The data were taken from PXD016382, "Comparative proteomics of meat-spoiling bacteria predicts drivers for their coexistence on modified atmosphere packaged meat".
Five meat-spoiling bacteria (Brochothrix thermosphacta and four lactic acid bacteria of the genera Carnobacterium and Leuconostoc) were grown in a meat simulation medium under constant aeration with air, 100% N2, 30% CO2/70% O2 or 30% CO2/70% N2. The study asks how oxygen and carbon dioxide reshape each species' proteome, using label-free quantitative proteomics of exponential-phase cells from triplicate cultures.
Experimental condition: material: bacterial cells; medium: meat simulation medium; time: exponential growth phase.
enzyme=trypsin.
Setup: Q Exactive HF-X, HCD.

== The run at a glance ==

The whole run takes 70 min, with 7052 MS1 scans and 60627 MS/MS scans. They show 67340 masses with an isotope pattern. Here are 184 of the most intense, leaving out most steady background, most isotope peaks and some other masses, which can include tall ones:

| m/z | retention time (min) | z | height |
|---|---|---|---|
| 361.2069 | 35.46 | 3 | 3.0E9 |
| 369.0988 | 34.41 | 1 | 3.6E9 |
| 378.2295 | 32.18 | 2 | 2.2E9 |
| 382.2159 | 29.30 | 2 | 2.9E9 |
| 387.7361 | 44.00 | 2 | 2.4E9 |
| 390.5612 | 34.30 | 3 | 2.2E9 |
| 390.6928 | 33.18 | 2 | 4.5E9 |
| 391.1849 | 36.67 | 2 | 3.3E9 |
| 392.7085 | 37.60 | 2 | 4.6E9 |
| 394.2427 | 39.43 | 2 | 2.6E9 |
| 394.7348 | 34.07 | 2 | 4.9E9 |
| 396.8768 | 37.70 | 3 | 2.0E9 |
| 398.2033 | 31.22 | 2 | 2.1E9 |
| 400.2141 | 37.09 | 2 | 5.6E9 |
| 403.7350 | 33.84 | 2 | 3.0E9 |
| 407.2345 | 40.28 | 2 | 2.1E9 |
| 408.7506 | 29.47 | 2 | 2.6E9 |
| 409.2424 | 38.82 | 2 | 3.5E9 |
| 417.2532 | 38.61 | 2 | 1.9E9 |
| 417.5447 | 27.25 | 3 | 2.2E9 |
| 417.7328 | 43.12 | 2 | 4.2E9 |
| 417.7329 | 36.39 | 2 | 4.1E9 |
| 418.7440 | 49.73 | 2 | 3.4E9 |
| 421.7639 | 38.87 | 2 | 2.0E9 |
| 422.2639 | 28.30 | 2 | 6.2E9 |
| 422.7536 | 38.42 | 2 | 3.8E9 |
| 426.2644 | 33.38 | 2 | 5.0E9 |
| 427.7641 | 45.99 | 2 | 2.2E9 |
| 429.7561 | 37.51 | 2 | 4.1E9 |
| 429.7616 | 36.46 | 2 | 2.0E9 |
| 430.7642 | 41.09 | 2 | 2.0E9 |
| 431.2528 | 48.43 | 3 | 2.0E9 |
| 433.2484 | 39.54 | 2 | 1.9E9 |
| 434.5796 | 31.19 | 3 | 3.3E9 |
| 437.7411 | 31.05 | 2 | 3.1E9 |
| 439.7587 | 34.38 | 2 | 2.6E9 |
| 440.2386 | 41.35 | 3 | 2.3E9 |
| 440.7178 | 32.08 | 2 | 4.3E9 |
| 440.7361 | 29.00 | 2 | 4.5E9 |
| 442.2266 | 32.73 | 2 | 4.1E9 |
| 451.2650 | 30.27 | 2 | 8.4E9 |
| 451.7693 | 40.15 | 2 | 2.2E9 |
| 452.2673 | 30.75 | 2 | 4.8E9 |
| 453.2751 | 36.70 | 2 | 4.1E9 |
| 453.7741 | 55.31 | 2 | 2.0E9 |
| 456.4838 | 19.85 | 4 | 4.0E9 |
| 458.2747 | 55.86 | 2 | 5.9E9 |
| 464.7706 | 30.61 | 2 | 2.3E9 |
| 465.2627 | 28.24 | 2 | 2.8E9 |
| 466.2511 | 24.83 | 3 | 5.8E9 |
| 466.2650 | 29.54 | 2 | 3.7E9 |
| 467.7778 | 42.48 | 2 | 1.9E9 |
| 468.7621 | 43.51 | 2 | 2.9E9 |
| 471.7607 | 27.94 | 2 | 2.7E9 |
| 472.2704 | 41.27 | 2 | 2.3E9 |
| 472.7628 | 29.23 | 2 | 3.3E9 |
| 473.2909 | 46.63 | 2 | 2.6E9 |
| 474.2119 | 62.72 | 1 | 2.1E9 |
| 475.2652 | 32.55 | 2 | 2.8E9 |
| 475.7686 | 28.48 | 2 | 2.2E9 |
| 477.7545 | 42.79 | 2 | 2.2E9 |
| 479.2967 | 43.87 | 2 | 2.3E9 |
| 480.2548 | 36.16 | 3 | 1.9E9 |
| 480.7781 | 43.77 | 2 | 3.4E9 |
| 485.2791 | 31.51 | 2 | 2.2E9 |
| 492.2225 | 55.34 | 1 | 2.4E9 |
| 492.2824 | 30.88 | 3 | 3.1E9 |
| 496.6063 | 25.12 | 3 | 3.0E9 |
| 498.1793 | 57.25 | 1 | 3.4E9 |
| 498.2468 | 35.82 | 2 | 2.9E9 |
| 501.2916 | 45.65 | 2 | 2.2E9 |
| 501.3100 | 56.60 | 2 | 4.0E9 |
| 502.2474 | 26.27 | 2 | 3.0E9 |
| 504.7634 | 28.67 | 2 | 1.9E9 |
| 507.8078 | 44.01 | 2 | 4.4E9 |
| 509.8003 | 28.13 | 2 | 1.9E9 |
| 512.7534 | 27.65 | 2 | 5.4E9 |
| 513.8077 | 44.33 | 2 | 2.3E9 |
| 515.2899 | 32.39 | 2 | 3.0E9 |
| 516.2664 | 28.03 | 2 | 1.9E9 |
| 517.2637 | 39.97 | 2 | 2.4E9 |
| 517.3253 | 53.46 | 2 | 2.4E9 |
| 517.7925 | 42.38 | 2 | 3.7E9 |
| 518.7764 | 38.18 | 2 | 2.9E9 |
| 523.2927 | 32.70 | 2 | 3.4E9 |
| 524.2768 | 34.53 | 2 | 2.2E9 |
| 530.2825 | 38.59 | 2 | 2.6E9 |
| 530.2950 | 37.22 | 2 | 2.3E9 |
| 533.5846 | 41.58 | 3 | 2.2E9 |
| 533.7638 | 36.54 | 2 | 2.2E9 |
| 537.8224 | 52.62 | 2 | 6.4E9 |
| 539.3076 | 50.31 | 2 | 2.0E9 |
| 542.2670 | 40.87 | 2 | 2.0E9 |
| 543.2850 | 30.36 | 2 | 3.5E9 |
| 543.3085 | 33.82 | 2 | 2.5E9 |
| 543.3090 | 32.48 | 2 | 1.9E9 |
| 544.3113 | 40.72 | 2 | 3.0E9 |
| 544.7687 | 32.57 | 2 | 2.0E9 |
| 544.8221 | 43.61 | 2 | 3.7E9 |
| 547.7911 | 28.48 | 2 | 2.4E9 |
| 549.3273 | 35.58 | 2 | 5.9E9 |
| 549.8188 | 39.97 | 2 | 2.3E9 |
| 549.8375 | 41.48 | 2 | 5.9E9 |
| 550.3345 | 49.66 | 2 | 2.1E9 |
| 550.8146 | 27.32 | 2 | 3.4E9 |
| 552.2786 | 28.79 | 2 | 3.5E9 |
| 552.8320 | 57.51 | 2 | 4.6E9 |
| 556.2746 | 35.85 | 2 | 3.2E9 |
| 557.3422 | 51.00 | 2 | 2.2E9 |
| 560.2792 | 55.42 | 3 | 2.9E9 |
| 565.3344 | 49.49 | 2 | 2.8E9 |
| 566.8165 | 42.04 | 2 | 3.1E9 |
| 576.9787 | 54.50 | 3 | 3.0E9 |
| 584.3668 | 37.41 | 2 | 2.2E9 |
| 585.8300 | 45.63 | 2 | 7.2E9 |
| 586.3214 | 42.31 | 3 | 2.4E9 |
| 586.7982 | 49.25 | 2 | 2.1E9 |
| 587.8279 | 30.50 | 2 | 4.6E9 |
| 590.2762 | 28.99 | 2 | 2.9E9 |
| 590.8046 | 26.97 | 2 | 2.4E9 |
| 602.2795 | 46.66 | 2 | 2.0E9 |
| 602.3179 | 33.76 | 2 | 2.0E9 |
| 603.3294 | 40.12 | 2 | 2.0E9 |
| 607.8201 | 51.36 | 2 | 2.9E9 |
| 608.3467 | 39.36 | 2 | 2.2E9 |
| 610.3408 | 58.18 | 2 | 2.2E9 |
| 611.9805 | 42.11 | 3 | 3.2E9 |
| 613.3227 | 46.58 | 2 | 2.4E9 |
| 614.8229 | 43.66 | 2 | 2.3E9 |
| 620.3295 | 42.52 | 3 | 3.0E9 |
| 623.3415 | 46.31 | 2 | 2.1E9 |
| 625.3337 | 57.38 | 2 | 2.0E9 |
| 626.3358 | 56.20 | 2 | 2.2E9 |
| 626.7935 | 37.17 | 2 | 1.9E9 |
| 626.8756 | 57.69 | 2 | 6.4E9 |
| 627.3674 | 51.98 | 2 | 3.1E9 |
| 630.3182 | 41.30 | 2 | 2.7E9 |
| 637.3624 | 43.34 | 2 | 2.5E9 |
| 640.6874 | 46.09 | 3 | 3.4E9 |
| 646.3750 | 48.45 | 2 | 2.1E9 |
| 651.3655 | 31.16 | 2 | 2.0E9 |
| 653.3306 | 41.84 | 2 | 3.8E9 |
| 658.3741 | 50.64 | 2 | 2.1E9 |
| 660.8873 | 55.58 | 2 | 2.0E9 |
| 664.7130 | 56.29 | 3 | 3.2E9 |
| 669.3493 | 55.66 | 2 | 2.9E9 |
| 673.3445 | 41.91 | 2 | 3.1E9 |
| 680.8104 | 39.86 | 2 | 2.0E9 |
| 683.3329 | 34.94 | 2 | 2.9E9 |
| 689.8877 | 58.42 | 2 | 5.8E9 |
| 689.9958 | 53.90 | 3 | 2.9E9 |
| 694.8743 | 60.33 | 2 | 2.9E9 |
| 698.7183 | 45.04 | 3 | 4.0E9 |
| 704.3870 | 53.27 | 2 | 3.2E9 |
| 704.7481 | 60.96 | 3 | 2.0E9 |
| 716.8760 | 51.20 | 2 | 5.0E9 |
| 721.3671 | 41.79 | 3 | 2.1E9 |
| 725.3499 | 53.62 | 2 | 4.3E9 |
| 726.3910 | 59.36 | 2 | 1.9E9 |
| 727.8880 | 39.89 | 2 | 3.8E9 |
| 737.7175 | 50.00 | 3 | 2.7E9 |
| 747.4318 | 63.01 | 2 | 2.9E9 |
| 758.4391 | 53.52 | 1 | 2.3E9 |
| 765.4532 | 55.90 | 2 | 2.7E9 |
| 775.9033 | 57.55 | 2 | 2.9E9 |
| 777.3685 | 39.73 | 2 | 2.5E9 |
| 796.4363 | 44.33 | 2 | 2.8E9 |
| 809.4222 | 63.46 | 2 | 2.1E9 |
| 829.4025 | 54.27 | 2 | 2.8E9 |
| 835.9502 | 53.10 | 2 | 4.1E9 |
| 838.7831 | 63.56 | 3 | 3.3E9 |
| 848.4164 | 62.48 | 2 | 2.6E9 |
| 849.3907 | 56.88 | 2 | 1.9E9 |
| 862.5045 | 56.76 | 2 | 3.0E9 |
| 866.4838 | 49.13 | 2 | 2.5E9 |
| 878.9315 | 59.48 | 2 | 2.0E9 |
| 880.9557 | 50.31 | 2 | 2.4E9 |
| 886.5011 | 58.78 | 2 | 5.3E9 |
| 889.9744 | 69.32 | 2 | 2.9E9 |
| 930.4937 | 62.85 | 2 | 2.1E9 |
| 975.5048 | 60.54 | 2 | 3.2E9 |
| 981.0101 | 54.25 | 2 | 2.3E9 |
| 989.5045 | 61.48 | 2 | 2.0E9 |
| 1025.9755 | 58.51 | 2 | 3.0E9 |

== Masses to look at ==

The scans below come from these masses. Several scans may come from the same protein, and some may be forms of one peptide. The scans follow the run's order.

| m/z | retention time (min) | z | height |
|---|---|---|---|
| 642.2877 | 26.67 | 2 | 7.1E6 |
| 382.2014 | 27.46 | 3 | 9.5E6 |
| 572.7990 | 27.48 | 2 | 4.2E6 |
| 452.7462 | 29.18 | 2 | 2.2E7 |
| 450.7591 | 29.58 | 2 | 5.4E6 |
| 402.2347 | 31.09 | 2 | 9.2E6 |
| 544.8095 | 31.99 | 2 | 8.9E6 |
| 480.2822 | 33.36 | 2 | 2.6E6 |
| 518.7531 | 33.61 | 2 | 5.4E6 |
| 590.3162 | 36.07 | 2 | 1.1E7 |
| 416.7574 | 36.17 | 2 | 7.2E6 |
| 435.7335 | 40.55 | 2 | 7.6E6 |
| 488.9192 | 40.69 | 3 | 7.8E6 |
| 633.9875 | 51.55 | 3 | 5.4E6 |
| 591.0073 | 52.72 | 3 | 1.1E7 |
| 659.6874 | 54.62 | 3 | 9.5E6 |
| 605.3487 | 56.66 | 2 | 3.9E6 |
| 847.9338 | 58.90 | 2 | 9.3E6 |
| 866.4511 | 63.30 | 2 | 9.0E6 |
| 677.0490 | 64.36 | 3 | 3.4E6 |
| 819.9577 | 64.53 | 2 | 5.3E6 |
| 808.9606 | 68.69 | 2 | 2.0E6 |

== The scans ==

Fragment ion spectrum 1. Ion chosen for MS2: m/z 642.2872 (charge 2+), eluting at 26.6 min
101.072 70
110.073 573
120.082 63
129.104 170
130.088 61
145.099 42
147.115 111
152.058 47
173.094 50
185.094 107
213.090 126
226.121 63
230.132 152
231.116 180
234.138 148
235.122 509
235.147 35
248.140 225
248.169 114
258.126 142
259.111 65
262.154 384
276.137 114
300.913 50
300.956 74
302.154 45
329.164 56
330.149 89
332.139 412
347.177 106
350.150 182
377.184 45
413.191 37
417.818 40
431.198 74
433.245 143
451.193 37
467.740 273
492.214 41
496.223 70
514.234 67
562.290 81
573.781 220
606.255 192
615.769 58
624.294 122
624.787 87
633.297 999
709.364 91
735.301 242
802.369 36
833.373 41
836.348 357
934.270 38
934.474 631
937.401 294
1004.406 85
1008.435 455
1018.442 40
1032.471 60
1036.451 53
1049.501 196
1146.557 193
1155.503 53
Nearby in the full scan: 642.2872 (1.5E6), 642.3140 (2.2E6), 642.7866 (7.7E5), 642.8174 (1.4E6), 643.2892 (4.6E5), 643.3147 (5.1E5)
Annotated peaks: 262.154 = y2; 377.184 = y3; 492.214 = y4; 606.255 = y5; 735.301 = y6; 836.348 = y7; 937.401 = y8; 1008.435 = y9; 1155.503 = y10; 276.137 = b2; 347.177 = b3; 258.126 = b2-H2O; 259.111 = b2-NH3; 329.164 = b3-H2O; 330.149 = b3-NH3; 431.198 = b4-NH3; 1004.406 = b9-H2O; 101.072 = a1; 248.140 = a2; 120.082 = F immonium
Likeliest peptide: QFATTENDDSR (confidence 0.99)
Further peaks fit a co-eluting peptide: HPDPQFEGQTK, 2+, precursor 642.31. Ions: 147.115 = y1; 235.122 = b2; 350.150 = b3; 433.245 = y4; 562.290 = y5; 709.364 = y6; 934.474 = y8; 1049.501 = y9; 1146.557 = y10

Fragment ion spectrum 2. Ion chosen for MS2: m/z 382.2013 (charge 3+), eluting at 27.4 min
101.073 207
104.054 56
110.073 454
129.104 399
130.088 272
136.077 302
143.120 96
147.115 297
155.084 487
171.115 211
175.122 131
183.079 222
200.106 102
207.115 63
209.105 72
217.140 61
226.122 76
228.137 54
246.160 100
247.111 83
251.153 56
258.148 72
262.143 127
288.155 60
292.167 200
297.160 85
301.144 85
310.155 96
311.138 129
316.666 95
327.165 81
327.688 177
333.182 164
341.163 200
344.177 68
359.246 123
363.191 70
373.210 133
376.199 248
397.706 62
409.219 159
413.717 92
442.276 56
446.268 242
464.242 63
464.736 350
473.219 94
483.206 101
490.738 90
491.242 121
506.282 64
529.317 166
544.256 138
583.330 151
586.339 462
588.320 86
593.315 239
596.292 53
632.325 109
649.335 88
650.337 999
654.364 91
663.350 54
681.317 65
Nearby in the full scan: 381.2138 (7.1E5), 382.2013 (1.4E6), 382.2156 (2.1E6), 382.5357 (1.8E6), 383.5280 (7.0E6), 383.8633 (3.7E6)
Annotated peaks: 147.115 = y1; 262.143 = y2; 333.182 = y3; 446.268 = y4; 583.330 = y5; 292.167 = y5++; 654.364 = y6; 327.688 = y6++; 409.219 = y7++; 200.106 = b2; 129.104 = y1-H2O; 130.088 = y1-NH3; 464.242 = y8-H2O++; 464.736 = y8-NH3++; 183.079 = b2-NH3; 310.155 = b3-H2O; 311.138 = b3-NH3; 473.219 = b4-H2O; 544.256 = b5-H2O; 681.317 = b6-H2O; 341.163 = b6-H2O++; 397.706 = b7-H2O++; 490.738 = b9-H2O++; 101.073 = a1; 376.199 = p-H2O+++; 209.105 = internal AH; 251.153 = internal HL; 110.073 = H immonium; 136.077 = Y immonium
Likeliest peptide: QAQYAHLADK (confidence 0.99)

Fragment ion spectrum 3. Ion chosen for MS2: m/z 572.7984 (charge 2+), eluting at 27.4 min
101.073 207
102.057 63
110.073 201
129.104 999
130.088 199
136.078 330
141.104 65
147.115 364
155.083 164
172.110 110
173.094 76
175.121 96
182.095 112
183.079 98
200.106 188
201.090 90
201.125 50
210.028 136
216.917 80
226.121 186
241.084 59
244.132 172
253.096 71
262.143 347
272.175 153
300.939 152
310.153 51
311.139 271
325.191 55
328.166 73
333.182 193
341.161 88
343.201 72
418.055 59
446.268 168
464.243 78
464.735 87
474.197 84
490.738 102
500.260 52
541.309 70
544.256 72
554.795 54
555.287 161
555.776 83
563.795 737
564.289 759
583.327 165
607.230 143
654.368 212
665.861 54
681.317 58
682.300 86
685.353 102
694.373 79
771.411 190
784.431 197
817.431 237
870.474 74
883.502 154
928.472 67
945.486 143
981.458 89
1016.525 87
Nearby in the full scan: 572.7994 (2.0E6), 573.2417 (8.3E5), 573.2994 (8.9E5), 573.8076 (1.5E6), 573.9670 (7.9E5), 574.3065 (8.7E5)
Same neutral mass as scan 2, in a different charge state and at about the same time. Recurring here: scan 2's b2, y1, y2, y3, y4, y5 and y6.
Annotated peaks: 147.115 = y1; 262.143 = y2; 333.182 = y3; 446.268 = y4; 583.327 = y5; 654.368 = y6; 817.431 = y7; 945.486 = y8; 1016.525 = y9; 200.106 = b2; 328.166 = b3; 129.104 = y1-H2O; 130.088 = y1-NH3; 244.132 = y2-H2O; 928.472 = y8-NH3; 464.243 = y8-H2O++; 464.735 = y8-NH3++; 500.260 = y9-NH3++; 182.095 = b2-H2O; 183.079 = b2-NH3; 310.153 = b3-H2O; 311.139 = b3-NH3; 544.256 = b5-H2O; 681.317 = b6-H2O; 682.300 = b6-NH3; 341.161 = b6-H2O++; 981.458 = b9-NH3; 490.738 = b9-H2O++; 101.073 = a1; 172.110 = a2; 563.795 = p-H2O++; 564.289 = p-NH3++; 110.073 = H immonium; 136.078 = Y immonium
Likeliest peptide: QAQYAHLADK (confidence 0.99)

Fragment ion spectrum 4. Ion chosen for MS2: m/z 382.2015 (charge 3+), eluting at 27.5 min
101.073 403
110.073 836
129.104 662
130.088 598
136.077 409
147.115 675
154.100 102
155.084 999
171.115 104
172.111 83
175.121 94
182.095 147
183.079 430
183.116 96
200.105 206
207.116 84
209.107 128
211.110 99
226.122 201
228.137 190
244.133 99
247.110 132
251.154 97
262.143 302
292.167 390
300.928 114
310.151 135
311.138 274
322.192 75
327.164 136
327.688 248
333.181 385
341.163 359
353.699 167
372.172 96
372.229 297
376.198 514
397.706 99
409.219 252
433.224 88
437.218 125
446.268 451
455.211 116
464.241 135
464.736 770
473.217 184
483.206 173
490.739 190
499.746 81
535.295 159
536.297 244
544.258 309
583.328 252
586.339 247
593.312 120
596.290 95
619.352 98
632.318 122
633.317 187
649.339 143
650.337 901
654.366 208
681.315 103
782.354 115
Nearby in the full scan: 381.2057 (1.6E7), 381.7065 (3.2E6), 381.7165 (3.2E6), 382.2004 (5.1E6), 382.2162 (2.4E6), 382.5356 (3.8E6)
The same neutral mass as scan 3, at another charge and at about the same time. The peaks in common include scan 3's b2, y1, y2, y3, y4, y5 and y6.
Annotated peaks: 147.115 = y1; 262.143 = y2; 333.181 = y3; 446.268 = y4; 583.328 = y5; 292.167 = y5++; 654.366 = y6; 327.688 = y6++; 409.219 = y7++; 200.105 = b2; 499.746 = b9++; 129.104 = y1-H2O; 130.088 = y1-NH3; 244.133 = y2-H2O; 464.241 = y8-H2O++; 464.736 = y8-NH3++; 182.095 = b2-H2O; 183.079 = b2-NH3; 310.151 = b3-H2O; 311.138 = b3-NH3; 473.217 = b4-H2O; 544.258 = b5-H2O; 681.315 = b6-H2O; 341.163 = b6-H2O++; 397.706 = b7-H2O++; 433.224 = b8-H2O++; 490.739 = b9-H2O++; 101.073 = a1; 172.111 = a2; 376.198 = p-H2O+++; 209.107 = internal AH; 251.154 = internal HL; 322.192 = internal AHL; 372.172 = internal YAH; 437.218 = internal HLAD; 110.073 = H immonium; 136.077 = Y immonium
Likeliest peptide: QAQYAHLADK (confidence 0.99)

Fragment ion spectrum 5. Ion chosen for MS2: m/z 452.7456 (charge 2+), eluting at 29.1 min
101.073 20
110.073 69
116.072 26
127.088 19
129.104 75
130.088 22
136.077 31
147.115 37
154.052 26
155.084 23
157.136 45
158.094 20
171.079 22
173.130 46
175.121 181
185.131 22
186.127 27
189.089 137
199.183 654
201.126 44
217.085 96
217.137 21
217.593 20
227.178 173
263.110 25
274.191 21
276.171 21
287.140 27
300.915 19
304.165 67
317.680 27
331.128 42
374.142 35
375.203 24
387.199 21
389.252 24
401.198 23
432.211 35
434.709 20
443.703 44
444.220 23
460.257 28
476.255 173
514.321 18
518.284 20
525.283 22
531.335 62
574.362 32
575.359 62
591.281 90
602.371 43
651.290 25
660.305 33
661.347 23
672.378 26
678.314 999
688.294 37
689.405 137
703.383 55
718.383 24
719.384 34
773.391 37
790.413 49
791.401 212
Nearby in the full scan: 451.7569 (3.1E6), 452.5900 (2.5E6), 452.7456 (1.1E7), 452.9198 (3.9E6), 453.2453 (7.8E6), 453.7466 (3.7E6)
Annotated peaks: 175.121 = y1; 304.165 = y2; 375.203 = y3; 476.255 = y4; 591.281 = y5; 678.314 = y6; 791.401 = y7; 227.178 = b2; 158.094 = y1-NH3; 287.140 = y2-NH3; 660.305 = y6-H2O; 773.391 = y7-H2O; 387.199 = y7-H2O++; 199.183 = a2; 173.130 = internal LS-CO; 189.089 = internal DT-CO; 201.126 = internal LS; 217.085 = internal DT
Likeliest peptide: LLSDTAER (confidence 0.99)

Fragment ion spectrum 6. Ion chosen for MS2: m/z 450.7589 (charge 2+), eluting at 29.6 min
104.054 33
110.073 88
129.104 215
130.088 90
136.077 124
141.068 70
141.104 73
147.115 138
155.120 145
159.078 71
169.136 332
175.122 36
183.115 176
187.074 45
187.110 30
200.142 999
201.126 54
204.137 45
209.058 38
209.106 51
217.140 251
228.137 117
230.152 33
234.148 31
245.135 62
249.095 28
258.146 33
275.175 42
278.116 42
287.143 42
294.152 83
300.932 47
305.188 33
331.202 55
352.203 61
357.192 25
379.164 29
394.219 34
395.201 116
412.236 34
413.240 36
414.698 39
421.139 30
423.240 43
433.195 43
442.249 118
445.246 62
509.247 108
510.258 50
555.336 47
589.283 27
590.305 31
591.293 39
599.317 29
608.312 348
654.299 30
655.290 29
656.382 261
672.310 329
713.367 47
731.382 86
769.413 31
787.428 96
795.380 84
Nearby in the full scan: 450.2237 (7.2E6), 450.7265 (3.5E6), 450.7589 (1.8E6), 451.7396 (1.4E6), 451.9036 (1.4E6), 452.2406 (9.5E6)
Annotated peaks: 147.115 = y1; 234.148 = y2; 305.188 = y3; 442.249 = y4; 555.336 = y5; 656.382 = y6; 787.428 = y7; 394.219 = y7++; 245.135 = b2; 129.104 = y1-H2O; 130.088 = y1-NH3; 769.413 = y7-H2O; 217.140 = a2; 352.203 = internal TIH; 423.240 = internal TIHA; 104.054 = M immonium; 110.073 = H immonium
Likeliest peptide: LMTIHASK (confidence 0.99)

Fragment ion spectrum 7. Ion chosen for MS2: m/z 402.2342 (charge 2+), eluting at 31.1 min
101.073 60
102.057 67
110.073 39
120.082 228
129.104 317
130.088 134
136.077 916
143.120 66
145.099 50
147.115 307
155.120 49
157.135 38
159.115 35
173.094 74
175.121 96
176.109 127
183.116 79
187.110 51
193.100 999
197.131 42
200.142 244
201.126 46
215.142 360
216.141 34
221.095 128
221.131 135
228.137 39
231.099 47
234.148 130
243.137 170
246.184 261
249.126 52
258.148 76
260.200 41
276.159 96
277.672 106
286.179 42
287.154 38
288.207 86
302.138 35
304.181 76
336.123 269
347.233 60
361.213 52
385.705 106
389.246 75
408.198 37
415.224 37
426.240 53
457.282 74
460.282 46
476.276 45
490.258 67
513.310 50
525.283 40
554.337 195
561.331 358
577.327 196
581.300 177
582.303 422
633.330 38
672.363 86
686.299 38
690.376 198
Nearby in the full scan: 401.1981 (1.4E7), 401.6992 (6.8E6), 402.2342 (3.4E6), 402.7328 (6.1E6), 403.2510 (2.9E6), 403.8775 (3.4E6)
Annotated peaks: 147.115 = y1; 276.159 = y2; 389.246 = y3; 460.282 = y4; 561.331 = y5; 690.376 = y6; 243.137 = b2; 415.224 = b4; 129.104 = y1-H2O; 130.088 = y1-NH3; 258.148 = y2-H2O; 672.363 = y6-H2O; 215.142 = a2; 286.179 = internal TAL; 302.138 = internal ETA; 102.057 = E immonium
Likeliest peptide: LETALEK (confidence 0.99)

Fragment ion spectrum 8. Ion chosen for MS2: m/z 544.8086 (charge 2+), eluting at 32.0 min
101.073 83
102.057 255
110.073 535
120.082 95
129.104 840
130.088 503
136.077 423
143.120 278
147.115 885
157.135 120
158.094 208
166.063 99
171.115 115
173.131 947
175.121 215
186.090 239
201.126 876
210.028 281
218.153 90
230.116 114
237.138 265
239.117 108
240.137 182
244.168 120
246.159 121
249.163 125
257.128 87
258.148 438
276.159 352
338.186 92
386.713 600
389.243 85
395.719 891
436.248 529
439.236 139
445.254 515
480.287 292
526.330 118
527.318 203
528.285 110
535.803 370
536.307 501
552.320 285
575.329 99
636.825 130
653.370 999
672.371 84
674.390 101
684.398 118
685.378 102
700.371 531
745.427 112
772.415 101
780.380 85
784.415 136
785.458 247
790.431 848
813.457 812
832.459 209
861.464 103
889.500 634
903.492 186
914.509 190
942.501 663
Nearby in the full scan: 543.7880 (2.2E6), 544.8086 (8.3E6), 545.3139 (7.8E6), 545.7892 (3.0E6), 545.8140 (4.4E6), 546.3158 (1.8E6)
Relative to scan 7, the neutral mass is about 285.15 Da heavier. The peaks in common include that scan's y1, y2 and y3. Moved by the same mass: that scan's b2 to 528.285 (b4 here), b4 to 700.371 (b6 here).
Annotated peaks: 147.115 = y1; 276.159 = y2; 389.243 = y3; 480.287 = y8++; 528.285 = b4; 700.371 = b6; 813.457 = b7; 942.501 = b8; 129.104 = y1-H2O; 130.088 = y1-NH3; 258.148 = y2-H2O; 672.371 = y6-H2O; 785.458 = y7-H2O; 102.057 = a1; 914.509 = a8; 535.803 = p-H2O++
Likeliest peptide: ERLETALEK (confidence 0.99)
Further peaks fit a co-eluting peptide: TVVHTITYR, 2+, precursor 545.31. Ions: 175.121 = y1; 201.126 = b2; 338.186 = y2; 439.236 = y3; 552.320 = y4; 653.370 = y5; 790.431 = y6; 889.500 = y7

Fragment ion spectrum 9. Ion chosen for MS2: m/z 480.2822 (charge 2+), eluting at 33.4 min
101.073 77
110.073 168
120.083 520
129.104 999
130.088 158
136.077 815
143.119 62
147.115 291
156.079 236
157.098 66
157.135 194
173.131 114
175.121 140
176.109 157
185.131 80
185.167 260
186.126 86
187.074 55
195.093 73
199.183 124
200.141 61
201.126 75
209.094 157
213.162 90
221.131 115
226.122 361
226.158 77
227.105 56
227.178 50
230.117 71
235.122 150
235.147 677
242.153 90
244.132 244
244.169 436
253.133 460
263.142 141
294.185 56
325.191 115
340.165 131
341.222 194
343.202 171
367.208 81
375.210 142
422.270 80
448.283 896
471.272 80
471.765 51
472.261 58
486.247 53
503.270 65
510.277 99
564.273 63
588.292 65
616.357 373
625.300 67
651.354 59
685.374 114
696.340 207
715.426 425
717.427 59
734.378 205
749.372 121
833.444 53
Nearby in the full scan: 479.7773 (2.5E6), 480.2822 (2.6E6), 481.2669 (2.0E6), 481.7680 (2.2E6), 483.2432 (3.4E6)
Annotated peaks: 147.115 = y1; 244.169 = y2; 375.210 = y3; 503.270 = y4; 616.357 = y5; 715.426 = y6; 244.132 = b2; 343.202 = b3; 129.104 = y1-H2O; 130.088 = y1-NH3; 226.158 = y2-H2O; 486.247 = y4-NH3; 226.122 = b2-H2O; 227.105 = b2-NH3; 325.191 = b3-H2O; 341.222 = internal VIQ; 472.261 = internal VIQM; 101.073 = Q immonium
Likeliest peptide: DKVIQMPK with an M+1 precursor (confidence 0.99)

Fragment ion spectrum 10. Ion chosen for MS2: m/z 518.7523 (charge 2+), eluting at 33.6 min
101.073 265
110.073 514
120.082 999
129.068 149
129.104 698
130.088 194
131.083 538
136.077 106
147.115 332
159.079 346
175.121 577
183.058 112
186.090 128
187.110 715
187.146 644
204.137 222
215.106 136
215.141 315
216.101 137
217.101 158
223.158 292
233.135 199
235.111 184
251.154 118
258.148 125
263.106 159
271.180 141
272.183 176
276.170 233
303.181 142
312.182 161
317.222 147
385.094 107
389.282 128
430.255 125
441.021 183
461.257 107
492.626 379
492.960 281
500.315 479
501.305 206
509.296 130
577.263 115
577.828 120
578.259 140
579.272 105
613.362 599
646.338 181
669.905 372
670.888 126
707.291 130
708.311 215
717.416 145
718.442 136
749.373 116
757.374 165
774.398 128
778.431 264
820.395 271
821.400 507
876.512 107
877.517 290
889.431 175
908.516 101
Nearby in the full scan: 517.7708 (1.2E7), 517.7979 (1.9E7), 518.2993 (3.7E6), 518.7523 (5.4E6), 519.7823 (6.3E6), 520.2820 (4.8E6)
Annotated peaks: 147.115 = y1; 461.257 = y3; 646.338 = y5; 774.398 = y6; 889.431 = y7; 263.106 = b2; 129.104 = y1-H2O; 130.088 = y1-NH3; 258.148 = y2-NH3; 757.374 = y6-NH3; 235.111 = a2; 101.073 = Q immonium; 120.082 = F immonium
Likeliest peptide: FDQANWQK (confidence 0.99)

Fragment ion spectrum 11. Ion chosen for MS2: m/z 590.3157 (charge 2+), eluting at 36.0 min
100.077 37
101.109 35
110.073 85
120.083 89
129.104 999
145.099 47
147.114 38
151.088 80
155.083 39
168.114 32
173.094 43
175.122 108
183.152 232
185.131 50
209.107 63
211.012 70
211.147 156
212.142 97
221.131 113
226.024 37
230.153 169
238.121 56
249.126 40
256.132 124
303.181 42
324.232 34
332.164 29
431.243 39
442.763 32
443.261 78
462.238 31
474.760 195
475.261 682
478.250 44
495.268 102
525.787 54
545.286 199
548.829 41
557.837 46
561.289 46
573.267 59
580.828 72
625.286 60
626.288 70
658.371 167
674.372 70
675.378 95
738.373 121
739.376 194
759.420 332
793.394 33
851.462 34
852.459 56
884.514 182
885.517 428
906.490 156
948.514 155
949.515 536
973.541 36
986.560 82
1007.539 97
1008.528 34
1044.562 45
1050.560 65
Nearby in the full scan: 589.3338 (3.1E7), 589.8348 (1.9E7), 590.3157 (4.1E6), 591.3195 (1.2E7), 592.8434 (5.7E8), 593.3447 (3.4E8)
Annotated peaks: 175.122 = y1; 303.181 = y2; 431.243 = y3; 545.286 = y4; 658.371 = y5; 759.420 = y6; 906.490 = y7; 1007.539 = y8; 173.094 = b2; 495.268 = y8-H2O++; 155.083 = b2-H2O; 256.132 = b3-H2O; 145.099 = a2; 120.083 = F immonium
Likeliest peptide: ATTFTINQQR (confidence 0.99)
Further peaks fit a co-eluting peptide: KTPIIM[Oxidation]MTAR, 2+, precursor 589.33. Ions: 230.153 = b2; 478.250 = y4; 625.286 = y5; 738.373 = y6; 851.462 = y7; 948.514 = y8

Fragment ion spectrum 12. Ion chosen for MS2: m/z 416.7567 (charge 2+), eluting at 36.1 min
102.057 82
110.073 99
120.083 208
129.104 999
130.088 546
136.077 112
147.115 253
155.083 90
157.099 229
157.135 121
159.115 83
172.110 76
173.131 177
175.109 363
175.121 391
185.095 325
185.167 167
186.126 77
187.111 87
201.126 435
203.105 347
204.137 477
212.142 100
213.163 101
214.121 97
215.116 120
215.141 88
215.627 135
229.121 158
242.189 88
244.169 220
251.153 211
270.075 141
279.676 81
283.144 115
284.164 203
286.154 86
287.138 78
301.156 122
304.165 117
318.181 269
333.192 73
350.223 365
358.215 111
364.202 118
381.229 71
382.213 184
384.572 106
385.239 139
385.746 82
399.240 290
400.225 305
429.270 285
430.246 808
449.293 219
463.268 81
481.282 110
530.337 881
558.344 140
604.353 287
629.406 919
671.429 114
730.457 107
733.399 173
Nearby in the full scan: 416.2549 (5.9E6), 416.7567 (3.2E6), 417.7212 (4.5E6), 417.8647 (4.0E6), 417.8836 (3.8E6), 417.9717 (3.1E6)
Annotated peaks: 175.121 = y1; 304.165 = y2; 530.337 = y4; 629.406 = y5; 730.457 = y6; 203.105 = b2; 286.154 = y2-H2O; 287.138 = y2-NH3; 399.240 = y3-H2O; 400.225 = y3-NH3; 185.095 = b2-H2O; 284.164 = b3-H2O; 175.109 = a2; 102.057 = E immonium
Likeliest peptide: TTVLIER with an M+1 precursor (confidence 0.99)

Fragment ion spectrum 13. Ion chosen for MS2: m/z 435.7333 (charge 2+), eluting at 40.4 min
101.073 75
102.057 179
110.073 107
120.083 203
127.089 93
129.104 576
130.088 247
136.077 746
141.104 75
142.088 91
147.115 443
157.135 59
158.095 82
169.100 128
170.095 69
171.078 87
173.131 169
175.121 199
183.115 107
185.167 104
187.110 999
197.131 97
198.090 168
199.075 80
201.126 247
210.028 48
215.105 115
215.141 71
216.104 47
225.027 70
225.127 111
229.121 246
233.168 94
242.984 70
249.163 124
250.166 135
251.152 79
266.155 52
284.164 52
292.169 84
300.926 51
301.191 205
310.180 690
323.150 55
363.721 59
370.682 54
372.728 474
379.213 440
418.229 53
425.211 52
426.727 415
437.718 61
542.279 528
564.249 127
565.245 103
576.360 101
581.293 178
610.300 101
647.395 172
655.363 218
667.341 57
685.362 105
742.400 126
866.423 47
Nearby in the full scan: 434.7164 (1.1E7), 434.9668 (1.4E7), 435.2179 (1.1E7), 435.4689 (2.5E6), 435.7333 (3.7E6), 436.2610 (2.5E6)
Annotated peaks: 175.121 = y1; 379.213 = y3; 542.279 = y4; 655.363 = y5; 742.400 = y6; 158.095 = y1-NH3; 198.090 = b2-H2O; 199.075 = b2-NH3; 101.073 = a1; 301.191 = a3; 426.727 = p-H2O++; 120.083 = F immonium; 136.077 = Y immonium
Likeliest peptide: QSIYGFR (confidence 0.99)

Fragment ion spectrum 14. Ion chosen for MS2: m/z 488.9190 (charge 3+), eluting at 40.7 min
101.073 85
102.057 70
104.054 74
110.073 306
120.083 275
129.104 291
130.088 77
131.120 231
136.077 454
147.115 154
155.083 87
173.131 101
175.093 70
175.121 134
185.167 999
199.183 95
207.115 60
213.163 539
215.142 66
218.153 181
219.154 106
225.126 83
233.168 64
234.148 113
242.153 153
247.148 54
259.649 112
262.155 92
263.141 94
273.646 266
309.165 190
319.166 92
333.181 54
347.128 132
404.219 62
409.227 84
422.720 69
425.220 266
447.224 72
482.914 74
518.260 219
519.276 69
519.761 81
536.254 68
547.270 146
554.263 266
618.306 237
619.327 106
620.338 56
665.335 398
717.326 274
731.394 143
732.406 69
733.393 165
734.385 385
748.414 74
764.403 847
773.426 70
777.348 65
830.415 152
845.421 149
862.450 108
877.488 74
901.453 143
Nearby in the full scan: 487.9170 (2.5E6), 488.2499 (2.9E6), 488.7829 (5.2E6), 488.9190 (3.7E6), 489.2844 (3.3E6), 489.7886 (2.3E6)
Annotated peaks: 175.121 = y1; 262.155 = y2; 425.220 = y3; 554.263 = y4; 717.326 = y5; 830.415 = y6; 901.453 = y7; 519.761 = y8++; 748.414 = b7; 536.254 = y4-H2O; 409.227 = b4-H2O; 547.270 = b5-NH3; 273.646 = b5-H2O++; 618.306 = b6-NH3; 309.165 = b6-H2O++; 731.394 = b7-NH3; 101.073 = a1; 482.914 = p-H2O+++; 102.057 = E immonium; 110.073 = H immonium; 136.077 = Y immonium
Likeliest peptide: QANLHALYEYSR (confidence 0.99)
Further peaks fit a co-eluting peptide: VIVFAQGDK, 2+, precursor 488.78. Ions: 147.115 = y1; 213.163 = b2; 319.166 = y3; 447.224 = y4; 518.260 = y5; 665.335 = y6; 764.403 = y7; 877.488 = y8

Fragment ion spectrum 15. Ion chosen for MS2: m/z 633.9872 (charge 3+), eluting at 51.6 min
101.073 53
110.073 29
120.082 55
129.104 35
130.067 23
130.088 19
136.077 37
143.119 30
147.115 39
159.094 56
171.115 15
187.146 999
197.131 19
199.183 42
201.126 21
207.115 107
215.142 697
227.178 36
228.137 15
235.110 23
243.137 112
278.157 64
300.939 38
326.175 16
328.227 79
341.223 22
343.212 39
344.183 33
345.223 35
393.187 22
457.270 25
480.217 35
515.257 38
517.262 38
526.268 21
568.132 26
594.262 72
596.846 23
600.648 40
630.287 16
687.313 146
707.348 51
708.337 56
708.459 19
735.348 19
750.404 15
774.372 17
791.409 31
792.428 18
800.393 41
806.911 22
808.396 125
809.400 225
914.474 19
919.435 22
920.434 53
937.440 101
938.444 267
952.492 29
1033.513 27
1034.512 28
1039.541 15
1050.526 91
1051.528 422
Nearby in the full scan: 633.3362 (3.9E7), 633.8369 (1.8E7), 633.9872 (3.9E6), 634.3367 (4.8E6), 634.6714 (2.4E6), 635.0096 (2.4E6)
Annotated peaks: 343.212 = y3; 515.257 = y5; 630.287 = y6; 687.313 = y7; 800.393 = y8; 914.474 = b8; 159.094 = W immonium
Likeliest peptide: TKNDVLENWLGDGDAPR (confidence 0.75) or none of these (confidence 0.25)
Further peaks fit a co-eluting peptide: TLLETLNSDMK, 2+, precursor 632.84. Ions: 147.115 = y1; 215.142 = b2; 278.157 = y2; 328.227 = b3; 457.270 = b4; 480.217 = y4; 594.262 = y5; 707.348 = y6; 808.396 = y7; 937.440 = y8; 1050.526 = y9

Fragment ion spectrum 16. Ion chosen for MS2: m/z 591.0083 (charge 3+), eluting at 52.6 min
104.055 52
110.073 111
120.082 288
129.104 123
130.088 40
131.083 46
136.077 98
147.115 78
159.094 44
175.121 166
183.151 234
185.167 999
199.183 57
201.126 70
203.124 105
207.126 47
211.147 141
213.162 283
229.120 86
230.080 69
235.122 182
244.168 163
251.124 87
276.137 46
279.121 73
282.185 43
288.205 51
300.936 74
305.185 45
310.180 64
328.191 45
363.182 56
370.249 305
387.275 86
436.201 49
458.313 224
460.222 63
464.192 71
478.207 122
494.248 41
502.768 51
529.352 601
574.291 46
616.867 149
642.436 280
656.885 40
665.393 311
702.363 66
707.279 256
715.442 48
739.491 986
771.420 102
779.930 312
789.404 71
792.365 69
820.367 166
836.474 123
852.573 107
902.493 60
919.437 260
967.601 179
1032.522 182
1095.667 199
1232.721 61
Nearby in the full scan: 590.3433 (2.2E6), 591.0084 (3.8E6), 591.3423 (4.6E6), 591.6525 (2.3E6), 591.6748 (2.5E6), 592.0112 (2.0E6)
Annotated peaks: 175.121 = y1; 288.205 = y2; 387.275 = y3; 458.313 = y4; 529.352 = y5; 642.436 = y6; 739.491 = y7; 370.249 = y7++; 852.573 = y8; 967.601 = y9; 1095.667 = y10; 1232.721 = y11; 616.867 = y11++; 665.393 = y12++; 779.930 = y14++; 836.474 = y15++; 213.162 = b2; 328.191 = b3; 919.437 = b8; 460.222 = b8++; 1032.522 = b9; 656.885 = y12-NH3++; 771.420 = y14-NH3++; 310.180 = b3-H2O; 185.167 = a2; 183.151 = internal IP-CO; 201.126 = internal ID-CO; 207.126 = internal PH-CO; 211.147 = internal IP; 229.120 = internal ID; 230.080 = internal DN; 235.122 = internal PH; 282.185 = internal PLA; 363.182 = internal PHQ; 464.192 = internal DNPH; 478.207 = internal PHQD; 110.073 = H immonium
Likeliest peptide: VIDNPHQDIPLAAVLR (confidence 0.99)

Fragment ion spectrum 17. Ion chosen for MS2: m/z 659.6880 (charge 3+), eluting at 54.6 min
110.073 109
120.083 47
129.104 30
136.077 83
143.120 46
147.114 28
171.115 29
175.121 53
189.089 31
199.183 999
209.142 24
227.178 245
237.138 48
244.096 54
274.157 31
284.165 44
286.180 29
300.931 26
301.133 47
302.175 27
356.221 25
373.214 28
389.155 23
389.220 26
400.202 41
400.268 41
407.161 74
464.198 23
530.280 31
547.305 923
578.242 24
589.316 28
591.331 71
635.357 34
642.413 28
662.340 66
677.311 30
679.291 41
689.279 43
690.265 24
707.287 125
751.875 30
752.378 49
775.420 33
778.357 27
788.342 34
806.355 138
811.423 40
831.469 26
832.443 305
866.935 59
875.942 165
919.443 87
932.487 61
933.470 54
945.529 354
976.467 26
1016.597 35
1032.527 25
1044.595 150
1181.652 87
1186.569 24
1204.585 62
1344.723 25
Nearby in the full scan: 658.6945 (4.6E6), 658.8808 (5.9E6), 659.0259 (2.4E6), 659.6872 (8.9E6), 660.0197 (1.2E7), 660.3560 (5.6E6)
Annotated peaks: 175.121 = y1; 547.305 = y4; 274.157 = y4++; 662.340 = y5; 775.420 = y6; 832.443 = y7; 945.529 = y8; 1044.595 = y9; 1181.652 = y10; 591.331 = y10++; 1344.723 = y11; 811.423 = y13++; 875.942 = y14++; 932.487 = y15++; 227.178 = b2; 356.221 = b3; 1032.527 = b8; 530.280 = y4-NH3; 866.935 = y14-H2O++; 199.183 = a2; 143.120 = internal IG-CO; 171.115 = internal IG; 209.142 = internal HV-CO; 237.138 = internal HV; 244.096 = internal EN; 301.133 = internal YH; 400.202 = internal YHV; 407.161 = internal ENY; 464.198 = internal YYH; 578.242 = internal NYYH; 110.073 = H immonium; 120.083 = F immonium; 136.077 = Y immonium
Likeliest peptide: LIENYYHVIGLDPQFR (confidence 0.99)
Further peaks fit a co-eluting peptide: TSLAIDTILNQK, 2+, precursor 658.88. Ions: 147.114 = y1; 189.089 = b2; 302.175 = b3; 373.214 = b4; 389.220 = y3; 831.469 = y7

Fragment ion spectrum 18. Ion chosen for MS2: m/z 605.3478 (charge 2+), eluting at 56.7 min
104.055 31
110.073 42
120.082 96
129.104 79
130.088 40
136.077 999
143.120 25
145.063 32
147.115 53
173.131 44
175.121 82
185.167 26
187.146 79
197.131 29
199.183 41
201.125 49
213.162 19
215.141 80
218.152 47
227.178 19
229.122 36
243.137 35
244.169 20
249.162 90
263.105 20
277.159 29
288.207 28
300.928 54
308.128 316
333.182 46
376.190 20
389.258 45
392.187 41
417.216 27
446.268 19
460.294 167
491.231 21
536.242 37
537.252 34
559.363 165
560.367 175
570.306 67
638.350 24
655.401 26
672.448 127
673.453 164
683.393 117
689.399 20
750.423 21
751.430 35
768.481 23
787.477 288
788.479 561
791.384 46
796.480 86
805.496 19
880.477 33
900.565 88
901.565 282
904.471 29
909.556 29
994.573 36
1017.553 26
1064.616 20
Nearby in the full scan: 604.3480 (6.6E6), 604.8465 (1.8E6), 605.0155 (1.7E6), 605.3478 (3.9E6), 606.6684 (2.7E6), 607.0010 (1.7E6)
Annotated peaks: 175.121 = y1; 288.207 = y2; 389.258 = y3; 460.294 = y4; 559.363 = y5; 672.448 = y6; 787.477 = y7; 900.565 = y8; 145.063 = b2; 308.128 = b3; 536.242 = b5; 185.167 = internal LV-CO; 187.146 = internal TL-CO; 197.131 = internal TL-H2O; 201.125 = internal ID-CO; 213.162 = internal LV; 215.141 = internal TL; 229.122 = internal ID; 249.162 = internal YI-CO; 277.159 = internal YI; 392.187 = internal YID; 136.077 = Y immonium; 560.367 = y5 13C; 673.453 = y6 13C; 788.479 = y7 13C; 901.565 = y8 13C
Likeliest peptide: SGYIDLVATLR with an M+2 precursor (confidence 0.99)

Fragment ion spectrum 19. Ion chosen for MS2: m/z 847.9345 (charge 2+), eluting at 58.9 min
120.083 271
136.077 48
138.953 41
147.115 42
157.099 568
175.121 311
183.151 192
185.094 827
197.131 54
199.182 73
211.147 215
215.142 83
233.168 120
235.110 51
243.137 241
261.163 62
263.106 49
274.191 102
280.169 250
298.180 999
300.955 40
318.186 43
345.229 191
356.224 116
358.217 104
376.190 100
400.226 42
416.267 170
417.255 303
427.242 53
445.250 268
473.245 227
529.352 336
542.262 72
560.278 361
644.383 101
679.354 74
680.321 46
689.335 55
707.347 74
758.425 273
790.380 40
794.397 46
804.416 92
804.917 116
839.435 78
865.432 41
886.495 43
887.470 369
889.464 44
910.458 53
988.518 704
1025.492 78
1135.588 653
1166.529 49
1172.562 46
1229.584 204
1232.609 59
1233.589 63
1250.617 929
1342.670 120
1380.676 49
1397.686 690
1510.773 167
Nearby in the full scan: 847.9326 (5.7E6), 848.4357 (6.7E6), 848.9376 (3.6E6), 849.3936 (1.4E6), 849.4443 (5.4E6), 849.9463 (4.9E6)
Annotated peaks: 175.121 = y1; 274.191 = y2; 345.229 = y3; 416.267 = y4; 529.352 = y5; 644.383 = y6; 758.425 = y7; 887.470 = y8; 988.518 = y9; 1135.588 = y10; 1250.617 = y11; 1397.686 = y12; 1510.773 = y13; 804.416 = y14++; 185.094 = b2; 298.180 = b3; 445.250 = b4; 560.278 = b5; 707.347 = b6; 1232.609 = y11-H2O; 1233.589 = y11-NH3; 280.169 = b3-H2O; 427.242 = b4-H2O; 542.262 = b5-H2O; 689.335 = b6-H2O; 790.380 = b7-H2O; 157.099 = a2; 417.255 = a4; 679.354 = a6; 183.151 = internal PL-CO; 211.147 = internal PL; 233.168 = internal LF-CO; 235.110 = internal FD-CO; 261.163 = internal LF; 263.106 = internal FD; 358.217 = internal PLF; 376.190 = internal LFD; 473.245 = internal PLFD; 120.083 = F immonium; 804.917 = y14++ 13C
Likeliest peptide: SPLFDFTENDLAAVR (confidence 0.99)

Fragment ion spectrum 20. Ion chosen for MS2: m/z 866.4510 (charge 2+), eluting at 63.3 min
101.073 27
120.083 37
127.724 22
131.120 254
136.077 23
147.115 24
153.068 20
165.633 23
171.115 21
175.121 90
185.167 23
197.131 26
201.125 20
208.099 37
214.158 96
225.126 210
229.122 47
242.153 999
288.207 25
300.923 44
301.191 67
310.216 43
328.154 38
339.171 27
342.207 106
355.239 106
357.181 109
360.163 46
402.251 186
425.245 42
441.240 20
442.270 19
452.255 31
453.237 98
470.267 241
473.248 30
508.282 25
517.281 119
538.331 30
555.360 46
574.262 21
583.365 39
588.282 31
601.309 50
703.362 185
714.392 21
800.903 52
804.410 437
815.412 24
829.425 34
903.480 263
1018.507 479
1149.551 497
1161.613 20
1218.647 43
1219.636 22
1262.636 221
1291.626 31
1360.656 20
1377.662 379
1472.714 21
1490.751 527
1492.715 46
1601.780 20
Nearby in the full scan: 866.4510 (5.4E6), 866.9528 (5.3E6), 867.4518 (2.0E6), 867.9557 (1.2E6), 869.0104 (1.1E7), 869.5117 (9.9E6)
Annotated peaks: 175.121 = y1; 288.207 = y2; 402.251 = y3; 517.281 = y4; 703.362 = y5; 804.410 = y6; 903.480 = y7; 1018.507 = y8; 1149.551 = y9; 1262.636 = y10; 1377.662 = y11; 1490.751 = y12; 242.153 = b2; 355.239 = b3; 470.267 = b4; 714.392 = b6; 829.425 = b7; 1601.780 = y13-NH3; 800.903 = y13-H2O++; 225.126 = b2-NH3; 452.255 = b4-H2O; 453.237 = b4-NH3; 214.158 = a2; 442.270 = a4; 201.125 = internal VT; 229.122 = internal LD; 342.207 = internal LDL; 357.181 = internal QLD; 360.163 = internal DLM; 473.248 = internal LDLM; 101.073 = Q immonium
Likeliest peptide: IQLDLMDVTWDNLR (confidence 0.99)

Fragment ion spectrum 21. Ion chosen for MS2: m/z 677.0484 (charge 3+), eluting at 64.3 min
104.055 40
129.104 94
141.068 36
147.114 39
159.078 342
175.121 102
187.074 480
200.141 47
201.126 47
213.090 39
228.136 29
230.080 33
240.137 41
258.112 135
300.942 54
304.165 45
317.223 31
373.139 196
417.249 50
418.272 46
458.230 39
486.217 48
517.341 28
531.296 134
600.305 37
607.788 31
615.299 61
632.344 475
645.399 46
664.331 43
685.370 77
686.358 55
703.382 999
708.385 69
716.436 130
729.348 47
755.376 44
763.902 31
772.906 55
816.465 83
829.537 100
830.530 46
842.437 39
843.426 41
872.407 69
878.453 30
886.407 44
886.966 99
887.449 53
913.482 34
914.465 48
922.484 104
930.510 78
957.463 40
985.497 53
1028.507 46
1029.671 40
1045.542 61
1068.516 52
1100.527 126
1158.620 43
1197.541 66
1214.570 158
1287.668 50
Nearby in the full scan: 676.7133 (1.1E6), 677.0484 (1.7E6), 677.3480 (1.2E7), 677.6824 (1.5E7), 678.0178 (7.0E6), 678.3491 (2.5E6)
Annotated peaks: 147.114 = y1; 317.223 = y3; 418.272 = y4; 517.341 = y5; 645.399 = y6; 716.436 = y7; 886.407 = b8; 600.305 = b11++; 129.104 = y1-H2O; 201.126 = y4-NH3++; 1068.516 = b10-H2O; 104.055 = M immonium
Likeliest peptide: GIKDEPDMLSILAQVTAVK with an M+1 precursor (confidence 0.90)

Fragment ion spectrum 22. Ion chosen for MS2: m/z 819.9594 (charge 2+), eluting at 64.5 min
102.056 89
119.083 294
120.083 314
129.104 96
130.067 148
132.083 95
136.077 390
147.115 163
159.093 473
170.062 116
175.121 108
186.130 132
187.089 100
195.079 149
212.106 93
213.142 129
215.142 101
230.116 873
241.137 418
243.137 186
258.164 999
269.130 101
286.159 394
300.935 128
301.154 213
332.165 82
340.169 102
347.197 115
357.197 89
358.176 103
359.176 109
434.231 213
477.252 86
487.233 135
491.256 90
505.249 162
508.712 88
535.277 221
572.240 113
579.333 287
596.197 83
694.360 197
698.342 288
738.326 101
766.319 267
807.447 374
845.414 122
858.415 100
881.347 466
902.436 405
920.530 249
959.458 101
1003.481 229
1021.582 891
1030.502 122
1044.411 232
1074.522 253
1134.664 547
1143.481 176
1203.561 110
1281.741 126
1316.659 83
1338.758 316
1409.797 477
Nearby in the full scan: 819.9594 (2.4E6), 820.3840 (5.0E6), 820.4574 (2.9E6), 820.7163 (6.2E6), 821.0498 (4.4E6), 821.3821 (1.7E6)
Annotated peaks: 175.121 = y1; 579.333 = y4; 694.360 = y5; 807.447 = y6; 920.530 = y7; 1021.582 = y8; 1134.664 = y9; 1281.741 = y10; 1338.758 = y11; 1409.797 = y12; 230.116 = b2; 301.154 = b3; 358.176 = b4; 505.249 = b5; 212.106 = b2-H2O; 340.169 = b4-H2O; 487.233 = b5-H2O; 477.252 = a5; 215.142 = internal IT; 120.083 = F immonium; 136.077 = Y immonium
Likeliest peptide: TQAGFITIIDYLQR (confidence 0.99)

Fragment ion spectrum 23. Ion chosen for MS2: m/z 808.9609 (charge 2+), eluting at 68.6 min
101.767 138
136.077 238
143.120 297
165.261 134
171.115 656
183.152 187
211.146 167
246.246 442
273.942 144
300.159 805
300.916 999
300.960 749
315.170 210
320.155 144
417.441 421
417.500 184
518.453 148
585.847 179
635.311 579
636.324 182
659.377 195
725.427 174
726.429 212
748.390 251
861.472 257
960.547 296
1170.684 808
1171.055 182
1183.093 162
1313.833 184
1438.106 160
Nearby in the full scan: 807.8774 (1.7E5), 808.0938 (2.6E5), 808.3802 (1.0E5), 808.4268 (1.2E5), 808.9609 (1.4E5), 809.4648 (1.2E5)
Annotated peaks: 635.311 = y5; 748.390 = y6; 861.472 = y7; 960.547 = y8; 1170.684 = y10; 585.847 = y10++; 659.377 = y11++; 171.115 = b2; 300.159 = b3; 143.120 = a2; 183.152 = internal PI-CO; 211.146 = internal PI
Likeliest peptide: GLEFPIVILPEFDK (confidence 0.99)

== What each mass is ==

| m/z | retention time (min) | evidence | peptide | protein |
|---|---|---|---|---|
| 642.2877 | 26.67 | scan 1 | QFATTENDDSR | addA |
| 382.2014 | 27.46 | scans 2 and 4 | QAQYAHLADK | addA |
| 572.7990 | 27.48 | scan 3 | QAQYAHLADK | addA |
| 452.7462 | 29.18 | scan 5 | LLSDTAER | addA |
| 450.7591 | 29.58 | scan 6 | LMTIHASK | addA |
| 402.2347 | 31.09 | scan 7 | LETALEK | addA |
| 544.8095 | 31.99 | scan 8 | ERLETALEK | addA |
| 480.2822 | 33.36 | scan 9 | DKVIQMPK with an M+1 precursor | addA |
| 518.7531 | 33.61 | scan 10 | FDQANWQK | a variant or close relative of addA |
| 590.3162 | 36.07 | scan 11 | ATTFTINQQR | addA |
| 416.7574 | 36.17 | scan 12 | TTVLIER with an M+1 precursor | addA |
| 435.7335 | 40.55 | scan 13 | QSIYGFR | addA |
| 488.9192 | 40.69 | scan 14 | QANLHALYEYSR | a variant or close relative of addA |
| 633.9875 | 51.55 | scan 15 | TKNDVLENWLGDGDAPR (uncertain) | a variant or close relative of addA, if the peptide is right |
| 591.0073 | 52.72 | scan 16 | VIDNPHQDIPLAAVLR | addA |
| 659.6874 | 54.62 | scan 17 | LIENYYHVIGLDPQFR | addA |
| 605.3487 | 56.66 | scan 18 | SGYIDLVATLR with an M+2 precursor | addA |
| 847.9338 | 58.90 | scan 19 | SPLFDFTENDLAAVR | addA |
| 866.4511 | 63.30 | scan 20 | IQLDLMDVTWDNLR | addA |
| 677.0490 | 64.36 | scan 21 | GIKDEPDMLSILAQVTAVK with an M+1 precursor | addA |
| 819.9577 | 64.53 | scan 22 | TQAGFITIIDYLQR | addA |
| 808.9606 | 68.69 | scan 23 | GLEFPIVILPEFDK | addA |

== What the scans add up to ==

- Scans 1, 2, 3, 4, 5, 6, 7, 8, 9, 10, 11, 12, 13, 14, 16, 17, 18, 19, 20, 21, 22 and 23: 20 peptides of ATP-dependent helicase/nuclease subunit A (addA, A0ABS7V3R5) or of its close relatives. Scan 15 may belong here too.